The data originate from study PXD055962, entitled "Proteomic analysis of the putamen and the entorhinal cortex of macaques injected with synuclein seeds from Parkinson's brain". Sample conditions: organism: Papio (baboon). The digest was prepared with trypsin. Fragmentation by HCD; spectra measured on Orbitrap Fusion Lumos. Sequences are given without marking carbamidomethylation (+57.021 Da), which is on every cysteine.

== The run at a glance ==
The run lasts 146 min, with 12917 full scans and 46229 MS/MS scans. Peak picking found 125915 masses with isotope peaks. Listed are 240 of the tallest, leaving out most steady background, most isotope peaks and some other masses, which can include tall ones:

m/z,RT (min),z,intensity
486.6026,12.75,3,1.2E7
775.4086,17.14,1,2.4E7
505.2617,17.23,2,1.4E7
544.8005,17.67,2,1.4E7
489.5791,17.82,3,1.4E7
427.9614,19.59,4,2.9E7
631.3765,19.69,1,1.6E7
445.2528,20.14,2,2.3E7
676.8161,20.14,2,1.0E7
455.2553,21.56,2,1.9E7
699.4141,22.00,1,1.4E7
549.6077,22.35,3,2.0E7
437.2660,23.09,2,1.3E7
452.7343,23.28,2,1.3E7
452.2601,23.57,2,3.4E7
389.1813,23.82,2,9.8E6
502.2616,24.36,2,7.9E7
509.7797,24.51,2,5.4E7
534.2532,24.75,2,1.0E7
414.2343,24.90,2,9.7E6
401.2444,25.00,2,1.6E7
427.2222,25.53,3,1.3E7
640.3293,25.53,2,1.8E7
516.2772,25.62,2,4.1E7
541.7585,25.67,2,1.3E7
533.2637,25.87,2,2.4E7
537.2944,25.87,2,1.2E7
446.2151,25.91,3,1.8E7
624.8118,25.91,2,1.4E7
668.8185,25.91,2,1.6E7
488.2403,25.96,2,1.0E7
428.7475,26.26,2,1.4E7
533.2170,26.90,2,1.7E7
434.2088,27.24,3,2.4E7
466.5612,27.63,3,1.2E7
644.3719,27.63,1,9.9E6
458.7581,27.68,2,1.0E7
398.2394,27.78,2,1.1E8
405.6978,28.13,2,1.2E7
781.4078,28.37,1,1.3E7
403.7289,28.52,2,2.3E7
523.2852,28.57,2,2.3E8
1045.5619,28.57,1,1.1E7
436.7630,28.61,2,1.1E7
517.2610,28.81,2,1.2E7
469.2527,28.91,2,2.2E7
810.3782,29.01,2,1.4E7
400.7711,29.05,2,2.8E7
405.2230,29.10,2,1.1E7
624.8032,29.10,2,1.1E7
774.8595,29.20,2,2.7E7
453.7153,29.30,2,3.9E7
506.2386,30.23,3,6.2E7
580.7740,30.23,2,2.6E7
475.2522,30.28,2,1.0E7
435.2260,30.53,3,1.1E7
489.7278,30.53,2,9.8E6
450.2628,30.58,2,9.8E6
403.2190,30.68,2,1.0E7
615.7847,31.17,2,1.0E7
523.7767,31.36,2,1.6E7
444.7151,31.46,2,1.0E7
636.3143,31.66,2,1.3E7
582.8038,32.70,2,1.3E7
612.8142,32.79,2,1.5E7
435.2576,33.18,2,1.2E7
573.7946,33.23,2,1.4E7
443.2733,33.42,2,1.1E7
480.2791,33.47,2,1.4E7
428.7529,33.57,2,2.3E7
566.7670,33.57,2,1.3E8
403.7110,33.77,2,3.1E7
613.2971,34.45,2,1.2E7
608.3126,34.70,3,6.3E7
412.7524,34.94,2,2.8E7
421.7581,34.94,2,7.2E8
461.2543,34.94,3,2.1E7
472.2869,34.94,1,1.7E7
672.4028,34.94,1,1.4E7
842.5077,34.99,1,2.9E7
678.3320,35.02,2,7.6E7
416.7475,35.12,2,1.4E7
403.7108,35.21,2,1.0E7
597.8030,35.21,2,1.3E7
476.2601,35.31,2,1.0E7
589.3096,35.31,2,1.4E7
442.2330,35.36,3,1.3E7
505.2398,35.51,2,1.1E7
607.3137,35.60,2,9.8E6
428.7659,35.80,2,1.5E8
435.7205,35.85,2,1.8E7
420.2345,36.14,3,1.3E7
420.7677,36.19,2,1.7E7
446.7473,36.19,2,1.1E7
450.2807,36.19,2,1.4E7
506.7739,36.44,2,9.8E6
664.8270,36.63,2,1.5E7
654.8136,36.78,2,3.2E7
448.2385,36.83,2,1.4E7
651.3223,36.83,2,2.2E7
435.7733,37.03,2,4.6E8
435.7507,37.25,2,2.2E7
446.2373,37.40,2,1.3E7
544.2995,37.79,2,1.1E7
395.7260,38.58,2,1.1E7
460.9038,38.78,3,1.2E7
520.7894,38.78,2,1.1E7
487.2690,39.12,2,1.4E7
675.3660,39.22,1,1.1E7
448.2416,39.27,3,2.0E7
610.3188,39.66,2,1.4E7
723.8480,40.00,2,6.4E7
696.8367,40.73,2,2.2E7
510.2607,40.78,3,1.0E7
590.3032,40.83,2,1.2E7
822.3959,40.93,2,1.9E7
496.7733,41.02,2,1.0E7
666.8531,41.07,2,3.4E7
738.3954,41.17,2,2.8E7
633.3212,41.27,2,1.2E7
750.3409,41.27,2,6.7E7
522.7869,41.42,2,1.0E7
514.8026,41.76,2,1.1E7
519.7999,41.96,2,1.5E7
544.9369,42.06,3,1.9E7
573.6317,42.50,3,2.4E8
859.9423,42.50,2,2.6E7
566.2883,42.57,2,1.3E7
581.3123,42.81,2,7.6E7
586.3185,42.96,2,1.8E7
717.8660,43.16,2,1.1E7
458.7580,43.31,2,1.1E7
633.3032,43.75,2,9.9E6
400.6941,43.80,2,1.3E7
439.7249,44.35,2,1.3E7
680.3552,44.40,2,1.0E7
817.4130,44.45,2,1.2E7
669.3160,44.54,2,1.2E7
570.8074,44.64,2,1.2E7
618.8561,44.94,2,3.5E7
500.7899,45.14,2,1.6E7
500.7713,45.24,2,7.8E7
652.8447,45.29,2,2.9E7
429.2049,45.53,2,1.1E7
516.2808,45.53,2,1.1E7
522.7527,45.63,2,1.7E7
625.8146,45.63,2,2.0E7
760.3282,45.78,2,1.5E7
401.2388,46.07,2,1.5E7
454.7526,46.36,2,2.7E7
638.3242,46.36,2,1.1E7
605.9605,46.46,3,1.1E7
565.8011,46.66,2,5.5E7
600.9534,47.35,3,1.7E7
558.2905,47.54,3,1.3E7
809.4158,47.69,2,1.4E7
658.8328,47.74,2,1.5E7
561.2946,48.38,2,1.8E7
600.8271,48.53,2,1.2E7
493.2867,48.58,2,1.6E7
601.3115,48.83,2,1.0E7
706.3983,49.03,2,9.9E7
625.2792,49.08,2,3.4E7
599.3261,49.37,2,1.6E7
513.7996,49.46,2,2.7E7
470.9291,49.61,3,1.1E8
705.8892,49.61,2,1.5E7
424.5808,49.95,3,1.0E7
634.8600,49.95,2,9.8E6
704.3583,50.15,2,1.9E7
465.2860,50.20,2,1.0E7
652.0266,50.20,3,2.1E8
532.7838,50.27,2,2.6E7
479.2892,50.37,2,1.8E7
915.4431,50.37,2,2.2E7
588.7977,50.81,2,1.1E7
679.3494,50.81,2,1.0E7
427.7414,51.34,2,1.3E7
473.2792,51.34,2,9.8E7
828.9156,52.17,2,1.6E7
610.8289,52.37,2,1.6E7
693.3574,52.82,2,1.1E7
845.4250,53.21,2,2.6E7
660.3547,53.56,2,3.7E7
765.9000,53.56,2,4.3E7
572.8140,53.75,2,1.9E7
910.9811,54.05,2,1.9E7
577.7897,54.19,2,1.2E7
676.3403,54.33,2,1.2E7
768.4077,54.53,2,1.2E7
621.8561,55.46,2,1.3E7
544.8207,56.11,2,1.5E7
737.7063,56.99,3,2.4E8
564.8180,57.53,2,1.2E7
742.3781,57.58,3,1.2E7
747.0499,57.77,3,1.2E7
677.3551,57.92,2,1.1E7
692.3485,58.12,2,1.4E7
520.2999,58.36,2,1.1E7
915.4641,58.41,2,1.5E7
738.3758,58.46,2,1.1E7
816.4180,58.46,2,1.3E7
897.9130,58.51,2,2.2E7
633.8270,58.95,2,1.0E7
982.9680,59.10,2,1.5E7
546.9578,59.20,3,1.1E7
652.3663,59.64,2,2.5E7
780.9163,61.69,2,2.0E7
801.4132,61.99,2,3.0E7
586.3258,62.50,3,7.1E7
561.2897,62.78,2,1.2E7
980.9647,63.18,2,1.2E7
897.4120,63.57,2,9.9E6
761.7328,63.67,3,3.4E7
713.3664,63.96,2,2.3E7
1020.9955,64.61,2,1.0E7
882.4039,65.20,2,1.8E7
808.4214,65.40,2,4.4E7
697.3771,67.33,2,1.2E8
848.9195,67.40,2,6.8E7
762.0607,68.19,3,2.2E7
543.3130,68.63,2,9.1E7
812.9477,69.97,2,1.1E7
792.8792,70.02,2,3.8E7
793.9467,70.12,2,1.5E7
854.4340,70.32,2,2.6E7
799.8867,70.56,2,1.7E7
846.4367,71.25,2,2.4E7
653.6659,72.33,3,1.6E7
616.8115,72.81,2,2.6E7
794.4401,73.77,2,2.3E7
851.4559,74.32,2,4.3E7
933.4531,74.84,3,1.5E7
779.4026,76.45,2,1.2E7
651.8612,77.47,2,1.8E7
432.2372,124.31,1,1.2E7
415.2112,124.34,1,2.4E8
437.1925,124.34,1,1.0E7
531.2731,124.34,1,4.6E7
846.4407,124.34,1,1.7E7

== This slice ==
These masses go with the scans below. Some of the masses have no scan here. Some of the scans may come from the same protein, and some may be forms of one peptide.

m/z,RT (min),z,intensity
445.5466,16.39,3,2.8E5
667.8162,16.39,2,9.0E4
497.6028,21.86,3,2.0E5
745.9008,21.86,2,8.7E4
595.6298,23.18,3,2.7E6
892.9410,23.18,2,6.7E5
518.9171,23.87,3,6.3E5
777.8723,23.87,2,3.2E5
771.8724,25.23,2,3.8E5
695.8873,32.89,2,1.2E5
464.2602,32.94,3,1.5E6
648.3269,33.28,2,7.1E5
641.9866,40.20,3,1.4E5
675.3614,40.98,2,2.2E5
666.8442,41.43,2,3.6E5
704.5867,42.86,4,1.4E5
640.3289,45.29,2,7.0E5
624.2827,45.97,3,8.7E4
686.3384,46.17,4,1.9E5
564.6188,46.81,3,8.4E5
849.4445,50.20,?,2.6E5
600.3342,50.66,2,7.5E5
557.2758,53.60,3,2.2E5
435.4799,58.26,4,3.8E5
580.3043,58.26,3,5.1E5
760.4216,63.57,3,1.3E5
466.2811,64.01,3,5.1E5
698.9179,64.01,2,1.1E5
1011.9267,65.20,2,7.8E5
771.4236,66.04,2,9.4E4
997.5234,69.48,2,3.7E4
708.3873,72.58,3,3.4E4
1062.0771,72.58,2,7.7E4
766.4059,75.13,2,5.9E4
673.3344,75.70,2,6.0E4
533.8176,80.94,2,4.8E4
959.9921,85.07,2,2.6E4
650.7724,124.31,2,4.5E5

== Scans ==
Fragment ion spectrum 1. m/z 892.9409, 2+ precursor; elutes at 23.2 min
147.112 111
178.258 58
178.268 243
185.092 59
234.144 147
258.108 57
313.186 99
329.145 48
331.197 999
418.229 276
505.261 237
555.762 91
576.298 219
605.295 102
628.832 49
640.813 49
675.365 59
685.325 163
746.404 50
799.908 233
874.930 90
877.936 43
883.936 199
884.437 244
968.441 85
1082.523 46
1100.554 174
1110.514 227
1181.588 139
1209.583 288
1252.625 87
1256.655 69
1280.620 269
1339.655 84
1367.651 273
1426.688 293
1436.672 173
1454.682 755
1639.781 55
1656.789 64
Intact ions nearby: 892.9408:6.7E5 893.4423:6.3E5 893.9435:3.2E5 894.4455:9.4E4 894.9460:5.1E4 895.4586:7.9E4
Assignment: GEAAAERPGEAAVASSPSK [confident]
Source protein: Myristoylated alanine-rich C-kinase substrate (MARCKS, A0A8I5NF96, Papio anubis)
Marked peaks: 147.112 y_1, 234.144 y_2, 331.197 y_3, 418.229 y_4, 505.261 y_5, 576.298 y_6, 675.365 y_7, 746.404 y_8, 1100.554 y_12, 1256.655 y_13, 628.832 y_13++, 799.908 y_17++, 258.108 b_3, 329.145 b_4, 685.325 b_7, 968.441 b_10, 1110.514 b_12, 555.762 b_12++, 1209.583 b_13, 605.295 b_13++, 1280.620 b_14, 640.813 b_14++, 1367.651 b_15, 1454.682 b_16, 313.186 y_3-H2O, 1436.672 b_16-H2O, 1082.523 a_12, 1181.588 a_13, 1252.625 a_14, 1339.655 a_15, 1426.688 a_16, 883.936 p-H2O++, 185.092 int(SP), 884.437 p-H2O++ isotope

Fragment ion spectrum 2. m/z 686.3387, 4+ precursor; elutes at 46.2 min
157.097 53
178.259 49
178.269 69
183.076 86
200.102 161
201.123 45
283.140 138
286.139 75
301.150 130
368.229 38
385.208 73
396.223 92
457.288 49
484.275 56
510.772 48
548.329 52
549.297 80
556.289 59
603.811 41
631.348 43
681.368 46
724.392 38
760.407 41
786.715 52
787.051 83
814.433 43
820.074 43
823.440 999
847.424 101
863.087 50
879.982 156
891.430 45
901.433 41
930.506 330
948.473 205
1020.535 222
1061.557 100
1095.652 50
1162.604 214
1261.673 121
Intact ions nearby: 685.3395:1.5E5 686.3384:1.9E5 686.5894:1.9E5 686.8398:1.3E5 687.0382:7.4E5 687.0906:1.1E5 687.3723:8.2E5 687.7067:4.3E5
Assignment: GVEVTVGHEQEEGGKWPYAGTAEAIK [tentative]
Source protein: Glutamine amidotransferase class 1 domain containing 3 (GATD3, A0A096NIG9, Papio anubis), if the peptide is right
Marked peaks: 1020.535 y_10, 510.772 y_10++, 603.811 y_11++, 786.715 y_22+++, 157.097 b_2, 286.139 b_3, 385.208 b_4, 901.433 b_17-H2O++, 787.051 y_22+++ isotope

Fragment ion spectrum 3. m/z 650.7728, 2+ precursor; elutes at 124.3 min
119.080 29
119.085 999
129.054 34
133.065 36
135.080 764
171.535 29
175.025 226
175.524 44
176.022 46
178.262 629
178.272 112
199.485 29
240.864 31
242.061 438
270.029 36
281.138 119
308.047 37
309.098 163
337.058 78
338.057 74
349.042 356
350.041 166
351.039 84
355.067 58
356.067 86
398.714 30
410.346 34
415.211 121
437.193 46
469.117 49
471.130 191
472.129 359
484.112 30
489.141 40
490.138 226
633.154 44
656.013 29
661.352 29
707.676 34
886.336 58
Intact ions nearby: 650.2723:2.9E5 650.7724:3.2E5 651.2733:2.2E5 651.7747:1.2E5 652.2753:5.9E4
Assignment: unidentified

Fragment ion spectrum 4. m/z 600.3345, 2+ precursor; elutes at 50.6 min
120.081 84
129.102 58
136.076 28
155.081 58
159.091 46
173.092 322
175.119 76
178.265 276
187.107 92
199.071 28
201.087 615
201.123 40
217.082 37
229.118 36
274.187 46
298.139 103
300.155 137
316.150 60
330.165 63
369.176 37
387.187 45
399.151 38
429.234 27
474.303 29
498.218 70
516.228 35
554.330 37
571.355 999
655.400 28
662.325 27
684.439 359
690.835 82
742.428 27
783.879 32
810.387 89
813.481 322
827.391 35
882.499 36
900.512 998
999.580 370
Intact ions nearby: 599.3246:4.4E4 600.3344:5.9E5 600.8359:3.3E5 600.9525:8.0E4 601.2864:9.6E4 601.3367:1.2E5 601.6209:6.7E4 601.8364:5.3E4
Assignment: AEVSELPSIVR [confident]
Source protein: Glycine--tRNA ligase (GARS1, A0A096NXT2, Papio anubis)
Marked peaks: 175.119 y_1, 274.187 y_2, 474.303 y_4, 571.355 y_5, 684.439 y_6, 813.481 y_7, 900.512 y_8, 999.580 y_9, 201.087 b_2, 300.155 b_3, 387.187 b_4, 516.228 b_5, 554.330 y_5-NH3, 882.499 y_8-H2O, 369.176 b_4-H2O, 498.218 b_5-H2O, 173.092 a_2, 187.107 int(VS), 199.071 int(SE-H2O), 201.123 int(SI), 217.082 int(SE), 229.118 int(EV), 298.139 int(EVS-H2O), 316.150 int(EVS), 330.165 int(SEL), 429.234 int(VSEL)

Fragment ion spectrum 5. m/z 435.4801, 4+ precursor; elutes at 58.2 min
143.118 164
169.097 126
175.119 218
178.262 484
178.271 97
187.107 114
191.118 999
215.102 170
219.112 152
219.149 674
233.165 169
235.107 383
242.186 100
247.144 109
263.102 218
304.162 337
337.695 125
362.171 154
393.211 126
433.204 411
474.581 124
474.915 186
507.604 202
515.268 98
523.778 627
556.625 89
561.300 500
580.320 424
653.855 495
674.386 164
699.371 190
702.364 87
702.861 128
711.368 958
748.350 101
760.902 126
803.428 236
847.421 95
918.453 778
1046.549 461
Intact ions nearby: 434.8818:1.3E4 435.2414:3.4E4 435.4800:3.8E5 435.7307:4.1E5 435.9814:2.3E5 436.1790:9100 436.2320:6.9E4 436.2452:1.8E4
Assignment: AFVDFLKDEIKEER [confident]
Source protein: Complement component 1 Q subcomponent-binding protein, mitochondrial (C1QBP, A0A2I3MR67, Papio anubis)
Marked peaks: 175.119 y_1, 304.162 y_2, 561.300 y_4, 674.386 y_5, 337.695 y_5++, 803.428 y_6, 918.453 y_7, 1046.549 y_8, 523.778 y_8++, 580.320 y_9++, 711.368 y_11++, 474.581 y_11+++, 760.902 y_12++, 507.604 y_12+++, 556.625 y_13+++, 219.112 b_2, 433.204 b_4, 653.855 b_11++, 393.211 y_6-H2O++, 515.268 y_8-NH3++, 702.364 y_11-H2O++, 702.861 y_11-NH3++, 191.118 a_2, 187.107 int(VD-CO), 215.102 int(VD), 219.149 int(FV-CO), 235.107 int(DF-CO), 242.186 int(LK), 247.144 int(FV), 263.102 int(DF), 362.171 int(FVD), 474.915 y_11+++ isotope

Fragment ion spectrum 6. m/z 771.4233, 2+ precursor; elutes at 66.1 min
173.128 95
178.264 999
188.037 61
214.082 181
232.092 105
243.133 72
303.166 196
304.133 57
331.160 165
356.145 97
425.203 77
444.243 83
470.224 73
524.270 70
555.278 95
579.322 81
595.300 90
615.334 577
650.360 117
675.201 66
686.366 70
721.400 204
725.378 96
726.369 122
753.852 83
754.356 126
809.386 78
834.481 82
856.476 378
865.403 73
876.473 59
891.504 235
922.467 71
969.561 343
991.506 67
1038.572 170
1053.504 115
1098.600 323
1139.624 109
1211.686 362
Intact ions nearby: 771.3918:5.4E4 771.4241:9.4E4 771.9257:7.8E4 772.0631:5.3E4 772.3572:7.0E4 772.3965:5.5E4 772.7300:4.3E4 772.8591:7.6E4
Assignment: SSGVLEILQPEEIK [fairly confident]
Source protein: DH domain-containing protein (A0A8I5NV02, Papio anubis)
Marked peaks: 615.334 y_5, 856.476 y_7, 969.561 y_8, 1098.600 y_9, 1211.686 y_10, 232.092 b_3, 331.160 b_4, 444.243 b_5, 686.366 b_7, 725.378 y_6-H2O, 726.369 y_6-NH3, 214.082 b_3-H2O, 555.278 b_6-H2O, 303.166 a_4, 243.133 int(LE), 356.145 int(PEE)

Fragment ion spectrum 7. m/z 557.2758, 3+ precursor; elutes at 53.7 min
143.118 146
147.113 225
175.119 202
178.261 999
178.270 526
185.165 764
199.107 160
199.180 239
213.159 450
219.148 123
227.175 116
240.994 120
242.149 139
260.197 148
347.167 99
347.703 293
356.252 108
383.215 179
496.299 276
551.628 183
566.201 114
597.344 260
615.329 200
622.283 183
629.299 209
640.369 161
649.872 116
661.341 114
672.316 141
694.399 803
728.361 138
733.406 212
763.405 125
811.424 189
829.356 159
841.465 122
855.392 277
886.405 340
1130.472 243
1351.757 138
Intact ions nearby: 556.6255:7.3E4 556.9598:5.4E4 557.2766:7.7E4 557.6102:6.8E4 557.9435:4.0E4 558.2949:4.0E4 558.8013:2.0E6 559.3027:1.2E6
Assignment: FSNM[+15.9949]LGYFPTIAHR [confident]
Source protein: NADH-ubiquinone oxidoreductase chain 5 (ND5, A0A895G7N8, Papio anubis)
Marked peaks: 175.119 y_1, 383.215 y_3, 496.299 y_4, 597.344 y_5, 694.399 y_6, 347.703 y_6++, 841.465 y_7, 661.341 y_11++, 829.356 b_7

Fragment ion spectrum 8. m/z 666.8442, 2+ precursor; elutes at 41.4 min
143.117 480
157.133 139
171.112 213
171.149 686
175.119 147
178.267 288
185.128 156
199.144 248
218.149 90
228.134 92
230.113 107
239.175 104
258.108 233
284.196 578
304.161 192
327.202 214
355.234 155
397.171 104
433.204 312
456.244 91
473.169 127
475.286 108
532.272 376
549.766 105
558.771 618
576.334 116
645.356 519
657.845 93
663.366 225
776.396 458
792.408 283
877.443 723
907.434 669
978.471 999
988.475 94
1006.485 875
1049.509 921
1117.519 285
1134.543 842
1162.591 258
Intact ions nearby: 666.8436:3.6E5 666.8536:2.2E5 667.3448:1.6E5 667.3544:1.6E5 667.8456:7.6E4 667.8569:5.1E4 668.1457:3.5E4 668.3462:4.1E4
Assignment: VVQETMLVEER [confident]
Source protein: Erythrocyte membrane protein band 4.1 like 3 (EPB41L3, A0A2I3MPL2, Papio anubis)
Marked peaks: 175.119 y_1, 304.161 y_2, 433.204 y_3, 532.272 y_4, 645.356 y_5, 776.396 y_6, 877.443 y_7, 1006.485 y_8, 1134.543 y_9, 199.144 b_2, 327.202 b_3, 456.244 b_4, 988.475 y_8-H2O, 1117.519 y_9-NH3, 558.771 y_9-H2O++, 171.149 a_2, 657.845 p-H2O++, 228.134 int(VQ), 230.113 int(QE-CO), 258.108 int(QE)
Probable second peptide in the scan: GILAADESTGSIAK, 2+, precursor 666.85. Ions: 171.112 b_2, 218.149 y_2, 284.196 b_3, 355.234 b_4, 475.286 y_5, 576.334 y_6, 663.366 y_7, 792.408 y_8, 907.434 y_9, 978.471 y_10, 1049.509 y_11, 1162.591 y_12

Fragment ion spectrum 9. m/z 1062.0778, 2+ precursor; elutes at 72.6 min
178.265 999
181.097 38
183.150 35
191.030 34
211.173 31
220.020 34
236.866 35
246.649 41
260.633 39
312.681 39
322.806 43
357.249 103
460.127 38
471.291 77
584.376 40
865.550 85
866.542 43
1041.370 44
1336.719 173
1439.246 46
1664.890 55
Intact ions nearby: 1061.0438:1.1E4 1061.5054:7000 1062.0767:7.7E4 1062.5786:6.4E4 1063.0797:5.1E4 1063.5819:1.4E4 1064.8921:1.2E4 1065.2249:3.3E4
Assignment: FPTLTNINENNPALLNPIK [fairly confident]
Source protein: NADH-ubiquinone oxidoreductase chain 5 (ND5, A0A895G7N8, Papio anubis)
Marked peaks: 357.249 y_3, 471.291 y_4, 584.376 y_5, 865.550 y_8, 1336.719 y_12, 1664.890 y_15

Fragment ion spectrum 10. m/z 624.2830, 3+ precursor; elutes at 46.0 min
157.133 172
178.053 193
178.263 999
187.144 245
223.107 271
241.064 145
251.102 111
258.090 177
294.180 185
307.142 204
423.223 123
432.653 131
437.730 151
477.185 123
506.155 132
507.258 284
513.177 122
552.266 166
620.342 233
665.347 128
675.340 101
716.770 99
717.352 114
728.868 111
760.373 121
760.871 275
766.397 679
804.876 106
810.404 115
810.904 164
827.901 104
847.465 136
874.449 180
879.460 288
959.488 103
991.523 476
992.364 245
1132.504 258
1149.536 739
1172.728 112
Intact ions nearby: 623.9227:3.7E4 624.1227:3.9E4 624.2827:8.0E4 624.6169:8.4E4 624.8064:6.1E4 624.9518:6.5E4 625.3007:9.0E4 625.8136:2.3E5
Assignment: M[+15.9949]DQDKDDQITLEEFK [confident]
Source protein: Hippocalcin-like protein 4 (HPCAL4, A0A096N6T1, Papio anubis)
Marked peaks: 294.180 y_2, 423.223 y_3, 552.266 y_4, 665.347 y_5, 766.397 y_6, 506.155 b_4, 432.653 b_7++, 992.364 b_8

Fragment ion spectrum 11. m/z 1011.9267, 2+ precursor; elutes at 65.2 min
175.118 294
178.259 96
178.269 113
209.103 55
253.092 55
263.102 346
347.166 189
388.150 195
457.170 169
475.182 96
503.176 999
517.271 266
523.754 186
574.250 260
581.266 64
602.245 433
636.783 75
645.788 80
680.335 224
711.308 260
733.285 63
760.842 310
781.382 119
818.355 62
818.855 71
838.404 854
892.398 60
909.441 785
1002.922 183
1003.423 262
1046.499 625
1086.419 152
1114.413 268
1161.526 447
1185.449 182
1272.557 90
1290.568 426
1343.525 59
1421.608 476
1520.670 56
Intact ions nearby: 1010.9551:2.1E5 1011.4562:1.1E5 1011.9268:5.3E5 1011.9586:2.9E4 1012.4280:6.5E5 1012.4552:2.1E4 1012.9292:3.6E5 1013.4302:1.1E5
Assignment: [-17.0265]-QEFDVMEDHAGTYGLGDR [confident]
Source protein: Microtubule-associated protein (MAPT, A0A2I3LT85, Papio anubis)
Marked peaks: 175.118 y_1, 347.166 y_3, 517.271 y_5, 680.335 y_6, 781.382 y_7, 838.404 y_8, 909.441 y_9, 1046.499 y_10, 523.754 y_10++, 1161.526 y_11, 581.266 y_11++, 1290.568 y_12, 645.788 y_12++, 1421.608 y_13, 711.308 y_13++, 1520.670 y_14, 760.842 y_14++, 818.355 y_15++, 388.150 b_3, 503.176 b_4, 602.245 b_5, 733.285 b_6, 1114.413 b_9, 1185.449 b_10, 1343.525 b_12, 1272.557 y_12-H2O, 636.783 y_12-H2O++, 475.182 a_4, 574.250 a_5, 1086.419 a_9, 1002.922 p-H2O++, 209.103 int(HA), 253.092 int(DH), 263.102 int(FD), 818.855 y_15++ isotope, 1003.423 p-H2O++ isotope

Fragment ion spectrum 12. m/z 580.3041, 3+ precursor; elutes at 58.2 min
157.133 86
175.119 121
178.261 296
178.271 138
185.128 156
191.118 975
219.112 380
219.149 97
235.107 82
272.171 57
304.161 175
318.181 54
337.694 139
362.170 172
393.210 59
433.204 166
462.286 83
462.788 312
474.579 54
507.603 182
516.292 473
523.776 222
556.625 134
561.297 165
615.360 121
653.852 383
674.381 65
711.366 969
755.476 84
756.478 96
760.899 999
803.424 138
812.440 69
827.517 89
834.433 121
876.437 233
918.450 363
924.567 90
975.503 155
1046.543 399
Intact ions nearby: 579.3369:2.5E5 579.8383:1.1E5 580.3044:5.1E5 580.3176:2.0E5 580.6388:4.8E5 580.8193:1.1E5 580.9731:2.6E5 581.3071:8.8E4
Same neutral mass as scan 5, in a different charge state and at about the same time. The peaks in common include scan 5's y_7, y_8, y_8++, y_11++, y_11+++, y_12++, y_12+++ and y_13+++.
Assignment: AFVDFLKDEIKEER [confident]
Source protein: Complement component 1 Q subcomponent-binding protein, mitochondrial (C1QBP, A0A2I3MR67, Papio anubis)
Marked peaks: 175.119 y_1, 304.161 y_2, 561.297 y_4, 674.381 y_5, 337.694 y_5++, 803.424 y_6, 918.450 y_7, 1046.543 y_8, 523.776 y_8++, 711.366 y_11++, 474.579 y_11+++, 760.899 y_12++, 507.603 y_12+++, 834.433 y_13++, 556.625 y_13+++, 219.112 b_2, 318.181 b_3, 433.204 b_4, 653.852 b_11++, 393.210 y_6-H2O++, 191.118 a_2, 362.170 int(FVD)

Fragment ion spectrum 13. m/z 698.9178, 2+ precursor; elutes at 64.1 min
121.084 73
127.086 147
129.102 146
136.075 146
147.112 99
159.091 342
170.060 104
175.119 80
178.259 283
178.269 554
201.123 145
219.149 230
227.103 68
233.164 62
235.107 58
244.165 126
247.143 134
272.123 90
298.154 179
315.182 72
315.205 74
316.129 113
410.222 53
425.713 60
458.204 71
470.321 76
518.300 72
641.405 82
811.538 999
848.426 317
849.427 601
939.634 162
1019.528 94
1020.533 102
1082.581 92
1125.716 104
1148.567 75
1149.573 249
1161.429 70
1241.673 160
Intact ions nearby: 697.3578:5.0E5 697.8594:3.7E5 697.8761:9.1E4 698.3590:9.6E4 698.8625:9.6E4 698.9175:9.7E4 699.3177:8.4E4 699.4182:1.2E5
Assignment: DGVWKPTLVILR [fairly confident]
Source protein: Actin-related protein 2/3 complex subunit (ARPC1A, A0A2I3M6S4, Papio anubis)
Marked peaks: 175.119 y_1, 811.538 y_7, 939.634 y_8, 470.321 y_8++, 1125.716 y_9, 641.405 y_11++, 272.123 b_3, 458.204 b_4, 159.091 Imm-W

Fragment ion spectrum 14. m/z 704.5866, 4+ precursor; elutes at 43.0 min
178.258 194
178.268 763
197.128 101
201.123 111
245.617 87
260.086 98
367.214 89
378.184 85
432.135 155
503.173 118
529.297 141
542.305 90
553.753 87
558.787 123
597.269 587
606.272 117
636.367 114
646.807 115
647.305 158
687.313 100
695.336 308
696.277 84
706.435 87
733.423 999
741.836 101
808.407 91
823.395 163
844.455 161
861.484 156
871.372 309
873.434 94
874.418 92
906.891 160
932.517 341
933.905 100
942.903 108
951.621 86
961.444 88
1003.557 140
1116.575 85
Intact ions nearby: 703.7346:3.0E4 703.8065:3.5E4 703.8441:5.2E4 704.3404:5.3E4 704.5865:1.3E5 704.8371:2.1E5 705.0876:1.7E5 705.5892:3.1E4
Assignment: HVVHASGDASYSVGDSGDAAAQPAFTGIK [fairly confident]
Source protein: Erythrocyte membrane protein band 4.1 like 3 (EPB41L3, A0A2I3MPL2, Papio anubis)
Marked peaks: 636.367 y_6, 733.423 y_7, 367.214 y_7++, 861.484 y_8, 932.517 y_9, 1003.557 y_10, 874.418 b_9, 961.444 b_10, 606.272 b_12++, 741.836 b_15++, 871.372 b_18++, 906.891 b_19++, 201.123 y_4-NH3++, 844.455 y_8-NH3, 553.753 b_11-H2O++, 597.269 b_12-H2O++, 646.807 b_13-H2O++, 260.086 int(SGD), 647.305 b_13-H2O++ isotope

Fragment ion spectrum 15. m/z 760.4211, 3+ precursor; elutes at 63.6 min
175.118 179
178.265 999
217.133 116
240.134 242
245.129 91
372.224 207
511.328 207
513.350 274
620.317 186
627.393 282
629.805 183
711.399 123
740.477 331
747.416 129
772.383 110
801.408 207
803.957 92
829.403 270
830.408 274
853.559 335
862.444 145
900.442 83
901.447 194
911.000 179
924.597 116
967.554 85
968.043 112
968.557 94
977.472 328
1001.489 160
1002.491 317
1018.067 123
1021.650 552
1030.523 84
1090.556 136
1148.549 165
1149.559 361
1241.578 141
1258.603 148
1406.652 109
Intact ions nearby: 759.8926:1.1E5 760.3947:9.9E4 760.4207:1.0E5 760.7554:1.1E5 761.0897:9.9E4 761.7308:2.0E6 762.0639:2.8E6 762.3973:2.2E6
Against scan 9, the neutral mass is about 156.10 Da heavier. Moved by the same mass: scan 9's y_3 to 513.350 (y_4 here), y_4 to 627.393 (y_5 here), y_5 to 740.477 (y_6 here), y_8 to 1021.650 (y_9 here).
Assignment: FPTLTNINENNPALLNPIKR [confident]
Source protein: NADH-ubiquinone oxidoreductase chain 5 (ND5, A0A895G7N8, Papio anubis)
Marked peaks: 175.118 y_1, 513.350 y_4, 627.393 y_5, 740.477 y_6, 853.559 y_7, 924.597 y_8, 1021.650 y_9, 511.328 y_9++, 911.000 y_16++, 1018.067 y_18++, 711.399 y_19+++, 245.129 b_2, 1030.523 b_9, 1258.603 b_11, 1241.578 b_11-NH3, 217.133 a_2
Probable second peptide in the scan: GSLLFTAGPLEEER, 2+, precursor 759.89. Ions: 772.383 y_6, 829.403 y_7, 900.442 y_8, 1001.489 y_9, 1148.549 y_10

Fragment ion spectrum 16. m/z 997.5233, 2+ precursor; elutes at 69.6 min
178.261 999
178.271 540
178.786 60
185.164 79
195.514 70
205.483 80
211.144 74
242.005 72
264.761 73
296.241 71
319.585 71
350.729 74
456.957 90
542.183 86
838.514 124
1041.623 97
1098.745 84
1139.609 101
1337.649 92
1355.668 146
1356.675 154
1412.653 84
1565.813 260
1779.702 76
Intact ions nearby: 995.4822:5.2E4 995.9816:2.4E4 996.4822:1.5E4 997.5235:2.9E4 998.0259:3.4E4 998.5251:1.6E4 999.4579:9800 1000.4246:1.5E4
Assignment: VLDTPLSEGDEPATLLAPR [tentative]
Source protein: Spectrin beta chain (SPTB, A0A096NVL3, Papio anubis), if the peptide is right
Marked peaks: 838.514 y_8, 1139.609 y_11, 1355.668 y_13, 1565.813 y_15, 1337.649 y_13-H2O, 185.164 a_2, 1356.675 y_13 isotope

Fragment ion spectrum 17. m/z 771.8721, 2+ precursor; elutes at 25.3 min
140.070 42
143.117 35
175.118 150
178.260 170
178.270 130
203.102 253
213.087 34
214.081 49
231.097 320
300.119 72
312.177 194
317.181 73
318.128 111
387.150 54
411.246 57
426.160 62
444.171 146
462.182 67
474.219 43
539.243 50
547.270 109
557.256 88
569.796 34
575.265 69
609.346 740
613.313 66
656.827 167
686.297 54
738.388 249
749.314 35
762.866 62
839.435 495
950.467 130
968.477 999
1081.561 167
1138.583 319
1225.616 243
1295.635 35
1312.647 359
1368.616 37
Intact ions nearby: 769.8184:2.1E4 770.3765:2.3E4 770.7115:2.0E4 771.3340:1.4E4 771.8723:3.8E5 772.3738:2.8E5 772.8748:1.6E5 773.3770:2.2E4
Assignment: TESSGIETEPTVHR [confident]
Source protein: Erythrocyte membrane protein band 4.1 like 3 (EPB41L3, A0A2I3MPL2, Papio anubis)
Marked peaks: 175.118 y_1, 312.177 y_2, 411.246 y_3, 609.346 y_5, 738.388 y_6, 839.435 y_7, 968.477 y_8, 1081.561 y_9, 1138.583 y_10, 569.796 y_10++, 1225.616 y_11, 613.313 y_11++, 1312.647 y_12, 656.827 y_12++, 231.097 b_2, 318.128 b_3, 462.182 b_5, 575.265 b_6, 1368.616 b_13, 950.467 y_8-H2O, 213.087 b_2-H2O, 300.119 b_3-H2O, 387.150 b_4-H2O, 444.171 b_5-H2O, 557.256 b_6-H2O, 686.297 b_7-H2O, 203.102 a_2, 547.270 a_6, 762.866 p-H2O++

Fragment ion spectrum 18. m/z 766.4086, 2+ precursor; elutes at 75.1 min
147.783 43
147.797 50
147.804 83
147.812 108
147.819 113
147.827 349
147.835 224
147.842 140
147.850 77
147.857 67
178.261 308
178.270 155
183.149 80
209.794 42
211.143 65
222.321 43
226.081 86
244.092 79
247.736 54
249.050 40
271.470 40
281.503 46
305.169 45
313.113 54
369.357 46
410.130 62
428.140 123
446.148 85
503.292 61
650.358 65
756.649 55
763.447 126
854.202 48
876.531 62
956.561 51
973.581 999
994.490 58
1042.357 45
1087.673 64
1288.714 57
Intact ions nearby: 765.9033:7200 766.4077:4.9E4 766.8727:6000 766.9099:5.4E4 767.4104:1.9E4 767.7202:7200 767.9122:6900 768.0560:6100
Assignment: ENSDIPILFSLQR [confident]
Source protein: Glycerophosphodiester phosphodiesterase domain containing 1 (GDPD1, A0A096P4W5, Papio anubis)
Marked peaks: 503.292 y_4, 650.358 y_5, 763.447 y_6, 876.531 y_7, 973.581 y_8, 1288.714 y_11, 244.092 b_2, 446.148 b_4, 956.561 y_8-NH3, 226.081 b_2-H2O, 313.113 b_3-H2O, 428.140 b_4-H2O, 183.149 int(IP-CO), 211.143 int(IP)

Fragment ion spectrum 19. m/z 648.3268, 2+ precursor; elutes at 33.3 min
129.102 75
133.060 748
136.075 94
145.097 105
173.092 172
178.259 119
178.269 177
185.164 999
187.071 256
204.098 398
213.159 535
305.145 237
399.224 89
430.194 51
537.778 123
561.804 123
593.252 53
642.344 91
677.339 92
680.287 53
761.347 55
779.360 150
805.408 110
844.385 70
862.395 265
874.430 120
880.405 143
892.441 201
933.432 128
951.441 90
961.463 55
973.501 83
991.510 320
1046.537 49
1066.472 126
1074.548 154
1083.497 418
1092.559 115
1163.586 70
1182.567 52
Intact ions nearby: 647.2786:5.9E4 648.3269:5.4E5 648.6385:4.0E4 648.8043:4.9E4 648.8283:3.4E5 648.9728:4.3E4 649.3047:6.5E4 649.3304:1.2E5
Assignment: IVADKDYSVTAN [confident]
Source protein: L-lactate dehydrogenase (LDHB, J9QRH6, Papio anubis)
Marked peaks: 133.060 y_1, 204.098 y_2, 305.145 y_3, 1083.497 y_10, 1182.567 y_11, 213.159 b_2, 399.224 b_4, 642.344 b_6, 805.408 b_7, 892.441 b_8, 991.510 b_9, 1092.559 b_10, 1163.586 b_11, 187.071 y_2-NH3, 880.405 y_8-NH3, 1066.472 y_10-NH3, 874.430 b_8-H2O, 973.501 b_9-H2O, 1074.548 b_10-H2O, 537.778 b_10-H2O++, 185.164 a_2, 145.097 int(TA-CO), 173.092 int(TA), 430.194 int(ADKD), 136.075 Imm-Y

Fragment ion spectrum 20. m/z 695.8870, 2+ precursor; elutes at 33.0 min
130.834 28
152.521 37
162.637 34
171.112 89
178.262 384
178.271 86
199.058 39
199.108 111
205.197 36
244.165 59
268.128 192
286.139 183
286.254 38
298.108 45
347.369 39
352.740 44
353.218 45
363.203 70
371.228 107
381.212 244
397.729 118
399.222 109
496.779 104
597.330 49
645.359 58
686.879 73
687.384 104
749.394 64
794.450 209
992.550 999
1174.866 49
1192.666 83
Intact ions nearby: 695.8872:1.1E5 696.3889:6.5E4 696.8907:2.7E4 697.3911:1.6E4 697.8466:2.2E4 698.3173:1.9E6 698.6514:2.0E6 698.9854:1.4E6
Assignment: TPSLPTPPAREPK [confident]
Source protein: Microtubule-associated protein (MAPT, A0A2I3LT85, Papio anubis)
Marked peaks: 244.165 y_2, 794.450 y_7, 397.729 y_7++, 992.550 y_9, 496.779 y_9++, 1192.666 y_11, 645.359 y_12++, 199.108 b_2, 286.139 b_3, 399.222 b_4, 268.128 b_3-H2O, 381.212 b_4-H2O, 171.112 a_2, 371.228 a_4, 686.879 p-H2O++, 687.384 p-H2O++ isotope

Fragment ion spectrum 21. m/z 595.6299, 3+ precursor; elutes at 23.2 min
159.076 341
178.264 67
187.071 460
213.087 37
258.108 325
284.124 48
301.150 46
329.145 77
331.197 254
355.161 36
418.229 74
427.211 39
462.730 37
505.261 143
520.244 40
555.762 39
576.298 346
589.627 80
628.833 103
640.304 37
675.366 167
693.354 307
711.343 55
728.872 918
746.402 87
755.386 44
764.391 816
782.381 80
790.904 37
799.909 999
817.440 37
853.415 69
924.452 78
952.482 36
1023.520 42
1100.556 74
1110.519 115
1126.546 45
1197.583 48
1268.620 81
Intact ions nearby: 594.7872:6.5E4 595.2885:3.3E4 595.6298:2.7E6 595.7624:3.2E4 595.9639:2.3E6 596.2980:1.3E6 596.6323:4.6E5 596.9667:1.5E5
The same neutral mass as scan 1, at another charge and at about the same time. The peaks in common include that scan's y_4, y_5, y_6, y_7, y_8, y_12, y_13++ and y_17++.
Assignment: GEAAAERPGEAAVASSPSK [confident]
Source protein: Myristoylated alanine-rich C-kinase substrate (MARCKS, A0A8I5NF96, Papio anubis)
Marked peaks: 331.197 y_3, 418.229 y_4, 505.261 y_5, 576.298 y_6, 675.366 y_7, 746.402 y_8, 817.440 y_9, 1100.556 y_12, 628.833 y_13++, 693.354 y_14++, 728.872 y_15++, 764.391 y_16++, 799.909 y_17++, 187.071 b_2, 258.108 b_3, 329.145 b_4, 782.381 b_8, 520.244 b_11++, 1110.519 b_12, 555.762 b_12++, 755.386 y_16-H2O++, 790.904 y_17-H2O++, 159.076 a_2, 301.150 a_4, 589.627 p-H2O+++, 284.124 int(PGE), 355.161 int(PGEA)

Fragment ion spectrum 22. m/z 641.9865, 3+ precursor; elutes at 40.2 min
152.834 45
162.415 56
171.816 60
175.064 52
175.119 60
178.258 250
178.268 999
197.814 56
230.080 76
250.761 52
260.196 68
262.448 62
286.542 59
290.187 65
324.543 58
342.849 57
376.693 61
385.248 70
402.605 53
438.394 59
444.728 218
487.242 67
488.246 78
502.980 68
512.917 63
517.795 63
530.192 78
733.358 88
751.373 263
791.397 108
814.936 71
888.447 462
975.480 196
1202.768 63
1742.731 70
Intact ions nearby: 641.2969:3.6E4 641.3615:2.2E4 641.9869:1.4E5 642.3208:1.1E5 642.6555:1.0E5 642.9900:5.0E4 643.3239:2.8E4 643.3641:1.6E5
Assignment: LDHALNSPTSPCE[+14.0157]EVIK [doubtful]; else LDHALNSPTSPCEE[+14.0157]VIK [doubtful]
Source protein: Phytanoyl-CoA 2-hydroxylase interacting protein like (PHYHIPL, A0A096P572, Papio anubis), if the peptide is right
Marked peaks, taking the likeliest candidate: 260.196 y_2, 791.397 y_6, 888.447 y_7, 444.728 y_7++, 975.480 y_8, 488.246 y_8++, 751.373 b_7, 733.358 b_7-H2O, 530.192 int(PCE[+14.0157]E)

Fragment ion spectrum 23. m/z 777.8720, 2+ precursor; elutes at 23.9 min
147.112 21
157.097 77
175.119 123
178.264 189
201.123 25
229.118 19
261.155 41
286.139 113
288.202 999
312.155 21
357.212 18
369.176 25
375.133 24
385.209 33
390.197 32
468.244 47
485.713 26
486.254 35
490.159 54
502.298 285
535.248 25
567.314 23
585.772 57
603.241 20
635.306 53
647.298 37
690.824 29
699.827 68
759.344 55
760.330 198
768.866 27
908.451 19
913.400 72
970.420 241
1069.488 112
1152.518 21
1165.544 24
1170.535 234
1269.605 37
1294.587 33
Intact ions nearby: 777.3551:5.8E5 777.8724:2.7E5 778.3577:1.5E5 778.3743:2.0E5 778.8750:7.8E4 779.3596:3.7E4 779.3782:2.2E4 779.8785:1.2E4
Assignment: GVEVTVGHEQEEGGK [confident]
Source protein: Glutamine amidotransferase class 1 domain containing 3 (GATD3, A0A096NIG9, Papio anubis)
Marked peaks: 147.112 y_1, 261.155 y_3, 390.197 y_4, 647.298 y_6, 913.400 y_8, 970.420 y_9, 485.713 y_9++, 1069.488 y_10, 535.248 y_10++, 1170.535 y_11, 585.772 y_11++, 1269.605 y_12, 635.306 y_12++, 699.827 y_13++, 157.097 b_2, 286.139 b_3, 385.209 b_4, 486.254 b_5, 908.451 b_9, 1165.544 b_11, 1294.587 b_12, 1152.518 y_11-H2O, 690.824 y_13-H2O++, 468.244 b_5-H2O, 567.314 b_6-H2O, 357.212 a_4, 768.866 p-H2O++, 201.123 int(VT), 229.118 int(VE)

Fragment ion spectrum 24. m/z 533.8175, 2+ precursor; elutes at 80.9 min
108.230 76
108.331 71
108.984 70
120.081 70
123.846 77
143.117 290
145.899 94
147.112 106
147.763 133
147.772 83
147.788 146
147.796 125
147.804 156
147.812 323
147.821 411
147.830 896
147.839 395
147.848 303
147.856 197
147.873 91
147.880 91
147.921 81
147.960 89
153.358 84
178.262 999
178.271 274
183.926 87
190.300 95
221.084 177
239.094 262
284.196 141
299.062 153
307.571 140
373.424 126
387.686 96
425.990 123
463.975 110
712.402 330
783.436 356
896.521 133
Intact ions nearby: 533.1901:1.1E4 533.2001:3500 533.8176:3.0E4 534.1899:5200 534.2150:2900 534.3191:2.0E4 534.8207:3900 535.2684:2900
Assignment: GLLASLFAFK [fairly confident]
Source protein: C2CD2 like (C2CD2L, A0A096MZ31, Papio anubis)
Marked peaks: 147.112 y_1, 712.402 y_6, 783.436 y_7, 896.521 y_8, 284.196 b_3, 143.117 a_2, 120.081 Imm-F

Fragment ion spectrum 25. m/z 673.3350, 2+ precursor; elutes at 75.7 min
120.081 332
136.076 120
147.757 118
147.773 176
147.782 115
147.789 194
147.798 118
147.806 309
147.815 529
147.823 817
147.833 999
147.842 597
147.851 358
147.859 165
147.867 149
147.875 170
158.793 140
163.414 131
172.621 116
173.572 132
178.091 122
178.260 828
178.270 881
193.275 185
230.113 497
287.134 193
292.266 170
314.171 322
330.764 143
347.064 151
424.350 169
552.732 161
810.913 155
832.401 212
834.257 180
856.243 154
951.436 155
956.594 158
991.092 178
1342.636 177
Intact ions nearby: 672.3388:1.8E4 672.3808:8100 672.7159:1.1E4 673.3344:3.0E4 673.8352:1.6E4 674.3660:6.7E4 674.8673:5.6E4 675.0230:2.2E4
Assignment: LAELEEFINGPN [leaning]
Source protein: Clathrin heavy chain (CLTC, A0A096P4W8, Papio anubis), if the peptide is right
Marked peaks: 230.113 y_2, 287.134 y_3, 314.171 b_3, 832.401 b_7, 120.081 Imm-F

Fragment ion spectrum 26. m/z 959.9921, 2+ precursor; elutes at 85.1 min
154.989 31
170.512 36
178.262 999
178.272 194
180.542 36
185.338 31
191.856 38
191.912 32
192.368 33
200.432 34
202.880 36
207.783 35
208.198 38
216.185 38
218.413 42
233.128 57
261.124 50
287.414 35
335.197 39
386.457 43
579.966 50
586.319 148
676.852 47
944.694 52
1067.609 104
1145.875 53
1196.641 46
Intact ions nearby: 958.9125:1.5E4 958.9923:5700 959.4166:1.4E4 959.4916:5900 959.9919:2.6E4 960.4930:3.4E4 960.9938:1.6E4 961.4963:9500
Assignment: DSFPYLEPLSAIPDVQK [tentative]
Source protein: Phosphoinositide phospholipase C (PLCL1, A0A2I3LVH2, Papio anubis), if the peptide is right
Marked peaks: 586.319 y_5, 1067.609 y_10, 1196.641 y_11

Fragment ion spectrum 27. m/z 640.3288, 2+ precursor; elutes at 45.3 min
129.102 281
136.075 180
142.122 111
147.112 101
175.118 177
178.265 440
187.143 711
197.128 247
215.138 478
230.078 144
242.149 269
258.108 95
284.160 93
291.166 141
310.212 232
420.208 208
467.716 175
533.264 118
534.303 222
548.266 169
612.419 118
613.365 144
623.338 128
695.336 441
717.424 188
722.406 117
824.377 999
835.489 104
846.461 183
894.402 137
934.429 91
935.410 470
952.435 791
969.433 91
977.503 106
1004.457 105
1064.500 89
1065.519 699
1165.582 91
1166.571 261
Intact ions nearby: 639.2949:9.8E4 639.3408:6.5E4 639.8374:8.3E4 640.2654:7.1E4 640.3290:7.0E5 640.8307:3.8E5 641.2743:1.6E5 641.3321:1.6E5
Assignment: LTLQEFQEGSK [confident]
Source protein: Neuronal calcium sensor 1 (A0A2I3MUT4, Papio anubis)
Marked peaks: 147.112 y_1, 291.166 y_3, 420.208 y_4, 548.266 y_5, 695.336 y_6, 824.377 y_7, 952.435 y_8, 1065.519 y_9, 533.264 y_9++, 1166.571 y_10, 215.138 b_2, 129.102 y_1-H2O, 934.429 y_8-H2O, 935.410 y_8-NH3, 467.716 y_8-H2O++, 197.128 b_2-H2O, 310.212 b_3-H2O, 187.143 a_2, 242.149 int(LQ), 258.108 int(QE)

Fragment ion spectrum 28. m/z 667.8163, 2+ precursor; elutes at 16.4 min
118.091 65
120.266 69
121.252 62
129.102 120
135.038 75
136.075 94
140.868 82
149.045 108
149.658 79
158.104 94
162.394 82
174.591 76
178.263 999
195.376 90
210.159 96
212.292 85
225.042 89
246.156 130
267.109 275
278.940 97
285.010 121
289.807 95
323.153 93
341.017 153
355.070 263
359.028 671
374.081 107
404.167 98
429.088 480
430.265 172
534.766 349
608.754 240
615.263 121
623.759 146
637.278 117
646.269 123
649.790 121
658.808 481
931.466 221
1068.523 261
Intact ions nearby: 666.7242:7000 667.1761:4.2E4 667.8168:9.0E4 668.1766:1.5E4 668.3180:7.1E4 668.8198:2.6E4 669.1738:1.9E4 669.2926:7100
Assignment: EHHGNAMQPSVK [fairly confident]
Source protein: Phytanoyl-CoA 2-hydroxylase interacting protein like (PHYHIPL, A0A096P572, Papio anubis)
Marked peaks: 430.265 y_4, 931.466 y_9, 1068.523 y_10, 534.766 y_10++, 267.109 b_2, 404.167 b_3, 646.269 b_6, 129.102 y_1-H2O, 658.808 p-H2O++

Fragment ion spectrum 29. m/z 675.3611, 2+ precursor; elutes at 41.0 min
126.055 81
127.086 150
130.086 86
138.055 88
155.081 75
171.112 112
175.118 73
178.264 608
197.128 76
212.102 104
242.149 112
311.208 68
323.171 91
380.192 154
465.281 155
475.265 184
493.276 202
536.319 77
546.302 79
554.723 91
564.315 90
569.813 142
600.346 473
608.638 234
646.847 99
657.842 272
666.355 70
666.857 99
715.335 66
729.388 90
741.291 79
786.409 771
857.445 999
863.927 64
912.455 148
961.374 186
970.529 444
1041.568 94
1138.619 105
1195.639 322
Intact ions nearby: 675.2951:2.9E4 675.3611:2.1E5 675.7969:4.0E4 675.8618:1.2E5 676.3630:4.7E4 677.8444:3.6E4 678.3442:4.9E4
Assignment: GPGPALAGEPAGSLR [confident]
Source protein: C2CD2 like (C2CD2L, A0A096MZ31, Papio anubis)
Marked peaks: 175.118 y_1, 600.346 y_6, 729.388 y_7, 786.409 y_8, 857.445 y_9, 970.529 y_10, 1041.568 y_11, 1138.619 y_12, 569.813 y_12++, 1195.639 y_13, 646.847 y_14++, 155.081 b_2, 212.102 b_3, 380.192 b_5, 493.276 b_6, 564.315 b_7, 475.265 b_6-H2O, 546.302 b_7-H2O, 127.086 a_2, 465.281 a_6, 536.319 a_7, 666.355 p-H2O++, 242.149 int(LAG), 323.171 int(PGPA), 666.857 p-H2O++ isotope

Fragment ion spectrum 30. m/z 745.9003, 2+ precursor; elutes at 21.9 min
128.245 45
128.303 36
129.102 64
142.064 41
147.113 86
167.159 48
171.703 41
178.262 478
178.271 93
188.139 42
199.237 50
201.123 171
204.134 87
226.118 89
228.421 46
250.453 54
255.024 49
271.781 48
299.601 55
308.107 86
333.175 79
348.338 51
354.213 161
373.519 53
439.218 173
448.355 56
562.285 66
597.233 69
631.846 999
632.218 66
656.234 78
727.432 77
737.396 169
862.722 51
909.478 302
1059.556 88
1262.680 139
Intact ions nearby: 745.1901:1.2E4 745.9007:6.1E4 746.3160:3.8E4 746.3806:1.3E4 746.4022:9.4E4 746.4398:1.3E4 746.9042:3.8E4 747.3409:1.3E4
Assignment: EVPGAKPHISAAEGK [fairly confident]
Source protein: MICOS complex subunit MIC60 (IMMT, A0A2I3LVW0, Papio anubis)
Marked peaks: 147.113 y_1, 204.134 y_2, 333.175 y_3, 562.285 y_6, 909.478 y_9, 1262.680 y_13, 631.846 y_13++, 129.102 y_1-H2O, 201.123 a_2, 737.396 p-NH3++, 226.118 int(PGA), 354.213 int(PGAK)

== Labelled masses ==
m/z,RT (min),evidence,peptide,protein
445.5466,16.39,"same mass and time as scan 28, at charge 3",EHHGNAMQPSVK,PHYHIPL
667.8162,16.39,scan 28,EHHGNAMQPSVK,PHYHIPL
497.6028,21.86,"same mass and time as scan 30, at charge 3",EVPGAKPHISAAEGK,IMMT
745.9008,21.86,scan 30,EVPGAKPHISAAEGK,IMMT
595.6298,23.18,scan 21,GEAAAERPGEAAVASSPSK,MARCKS
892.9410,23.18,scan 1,GEAAAERPGEAAVASSPSK,MARCKS
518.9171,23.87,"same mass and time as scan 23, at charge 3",GVEVTVGHEQEEGGK,GATD3
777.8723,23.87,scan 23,GVEVTVGHEQEEGGK,GATD3
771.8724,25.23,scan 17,TESSGIETEPTVHR,EPB41L3
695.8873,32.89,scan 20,TPSLPTPPAREPK,MAPT
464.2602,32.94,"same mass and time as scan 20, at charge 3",TPSLPTPPAREPK,MAPT
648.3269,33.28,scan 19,IVADKDYSVTAN,LDHB
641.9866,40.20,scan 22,LDHALNSPTSPCE[+14.0157]EVIK (only a guess),"PHYHIPL, if the peptide is right"
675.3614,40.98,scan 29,GPGPALAGEPAGSLR,C2CD2L
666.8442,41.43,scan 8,VVQETMLVEER,EPB41L3
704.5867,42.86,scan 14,HVVHASGDASYSVGDSGDAAAQPAFTGIK,EPB41L3
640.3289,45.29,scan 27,LTLQEFQEGSK,Neuronal calcium sensor 1 (A0A2I3MUT4)
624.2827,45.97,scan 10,M[+15.9949]DQDKDDQITLEEFK,HPCAL4
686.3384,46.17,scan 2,GVEVTVGHEQEEGGKWPYAGTAEAIK (uncertain),"GATD3, if the peptide is right"
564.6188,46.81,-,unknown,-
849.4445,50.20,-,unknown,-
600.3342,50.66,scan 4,AEVSELPSIVR,GARS1
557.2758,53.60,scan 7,FSNM[+15.9949]LGYFPTIAHR,ND5
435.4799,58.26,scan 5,AFVDFLKDEIKEER,C1QBP
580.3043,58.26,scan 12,AFVDFLKDEIKEER,C1QBP
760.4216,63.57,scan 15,FPTLTNINENNPALLNPIKR,ND5
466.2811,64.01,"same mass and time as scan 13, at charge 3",DGVWKPTLVILR,ARPC1A
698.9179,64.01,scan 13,DGVWKPTLVILR,ARPC1A
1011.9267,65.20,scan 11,[-17.0265]-QEFDVMEDHAGTYGLGDR,MAPT
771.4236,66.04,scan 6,SSGVLEILQPEEIK,DH domain-containing protein (A0A8I5NV02)
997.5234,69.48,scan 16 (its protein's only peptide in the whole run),VLDTPLSEGDEPATLLAPR (uncertain),"SPTB, if the peptide is right (rests on one peptide)"
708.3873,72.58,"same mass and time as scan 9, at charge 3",FPTLTNINENNPALLNPIK,ND5
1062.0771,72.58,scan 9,FPTLTNINENNPALLNPIK,ND5
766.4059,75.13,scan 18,ENSDIPILFSLQR,GDPD1
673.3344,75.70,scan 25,LAELEEFINGPN (uncertain),"CLTC, if the peptide is right"
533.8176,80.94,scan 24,GLLASLFAFK,C2CD2L
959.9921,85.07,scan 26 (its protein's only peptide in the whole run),DSFPYLEPLSAIPDVQK (uncertain),"PLCL1, if the peptide is right (rests on one peptide)"
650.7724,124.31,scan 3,unknown,-

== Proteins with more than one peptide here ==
- Scans 7, 9 and 15: 3 peptides of NADH-ubiquinone oxidoreductase chain 5 (ND5, A0A895G7N8, Papio anubis). These scans cover residues 435-454 and 520-533 of its 601 residues.
- Scans 8, 14 and 17: 3 peptides of Erythrocyte membrane protein band 4.1 like 3 (EPB41L3, A0A2I3MPL2, Papio anubis). These scans cover residues 997-1010 and 1018-1057 of its 1254 residues.
- Scans 11 and 20: 2 peptides of Microtubule-associated protein (MAPT, A0A2I3LT85, Papio anubis). These scans cover residues 6-23 and 212-224 of its 441 residues.
- Scans 24 and 29: 2 peptides of C2CD2 like (C2CD2L, A0A096MZ31, Papio anubis). These scans cover residues 47-61 and 87-96 of its 707 residues.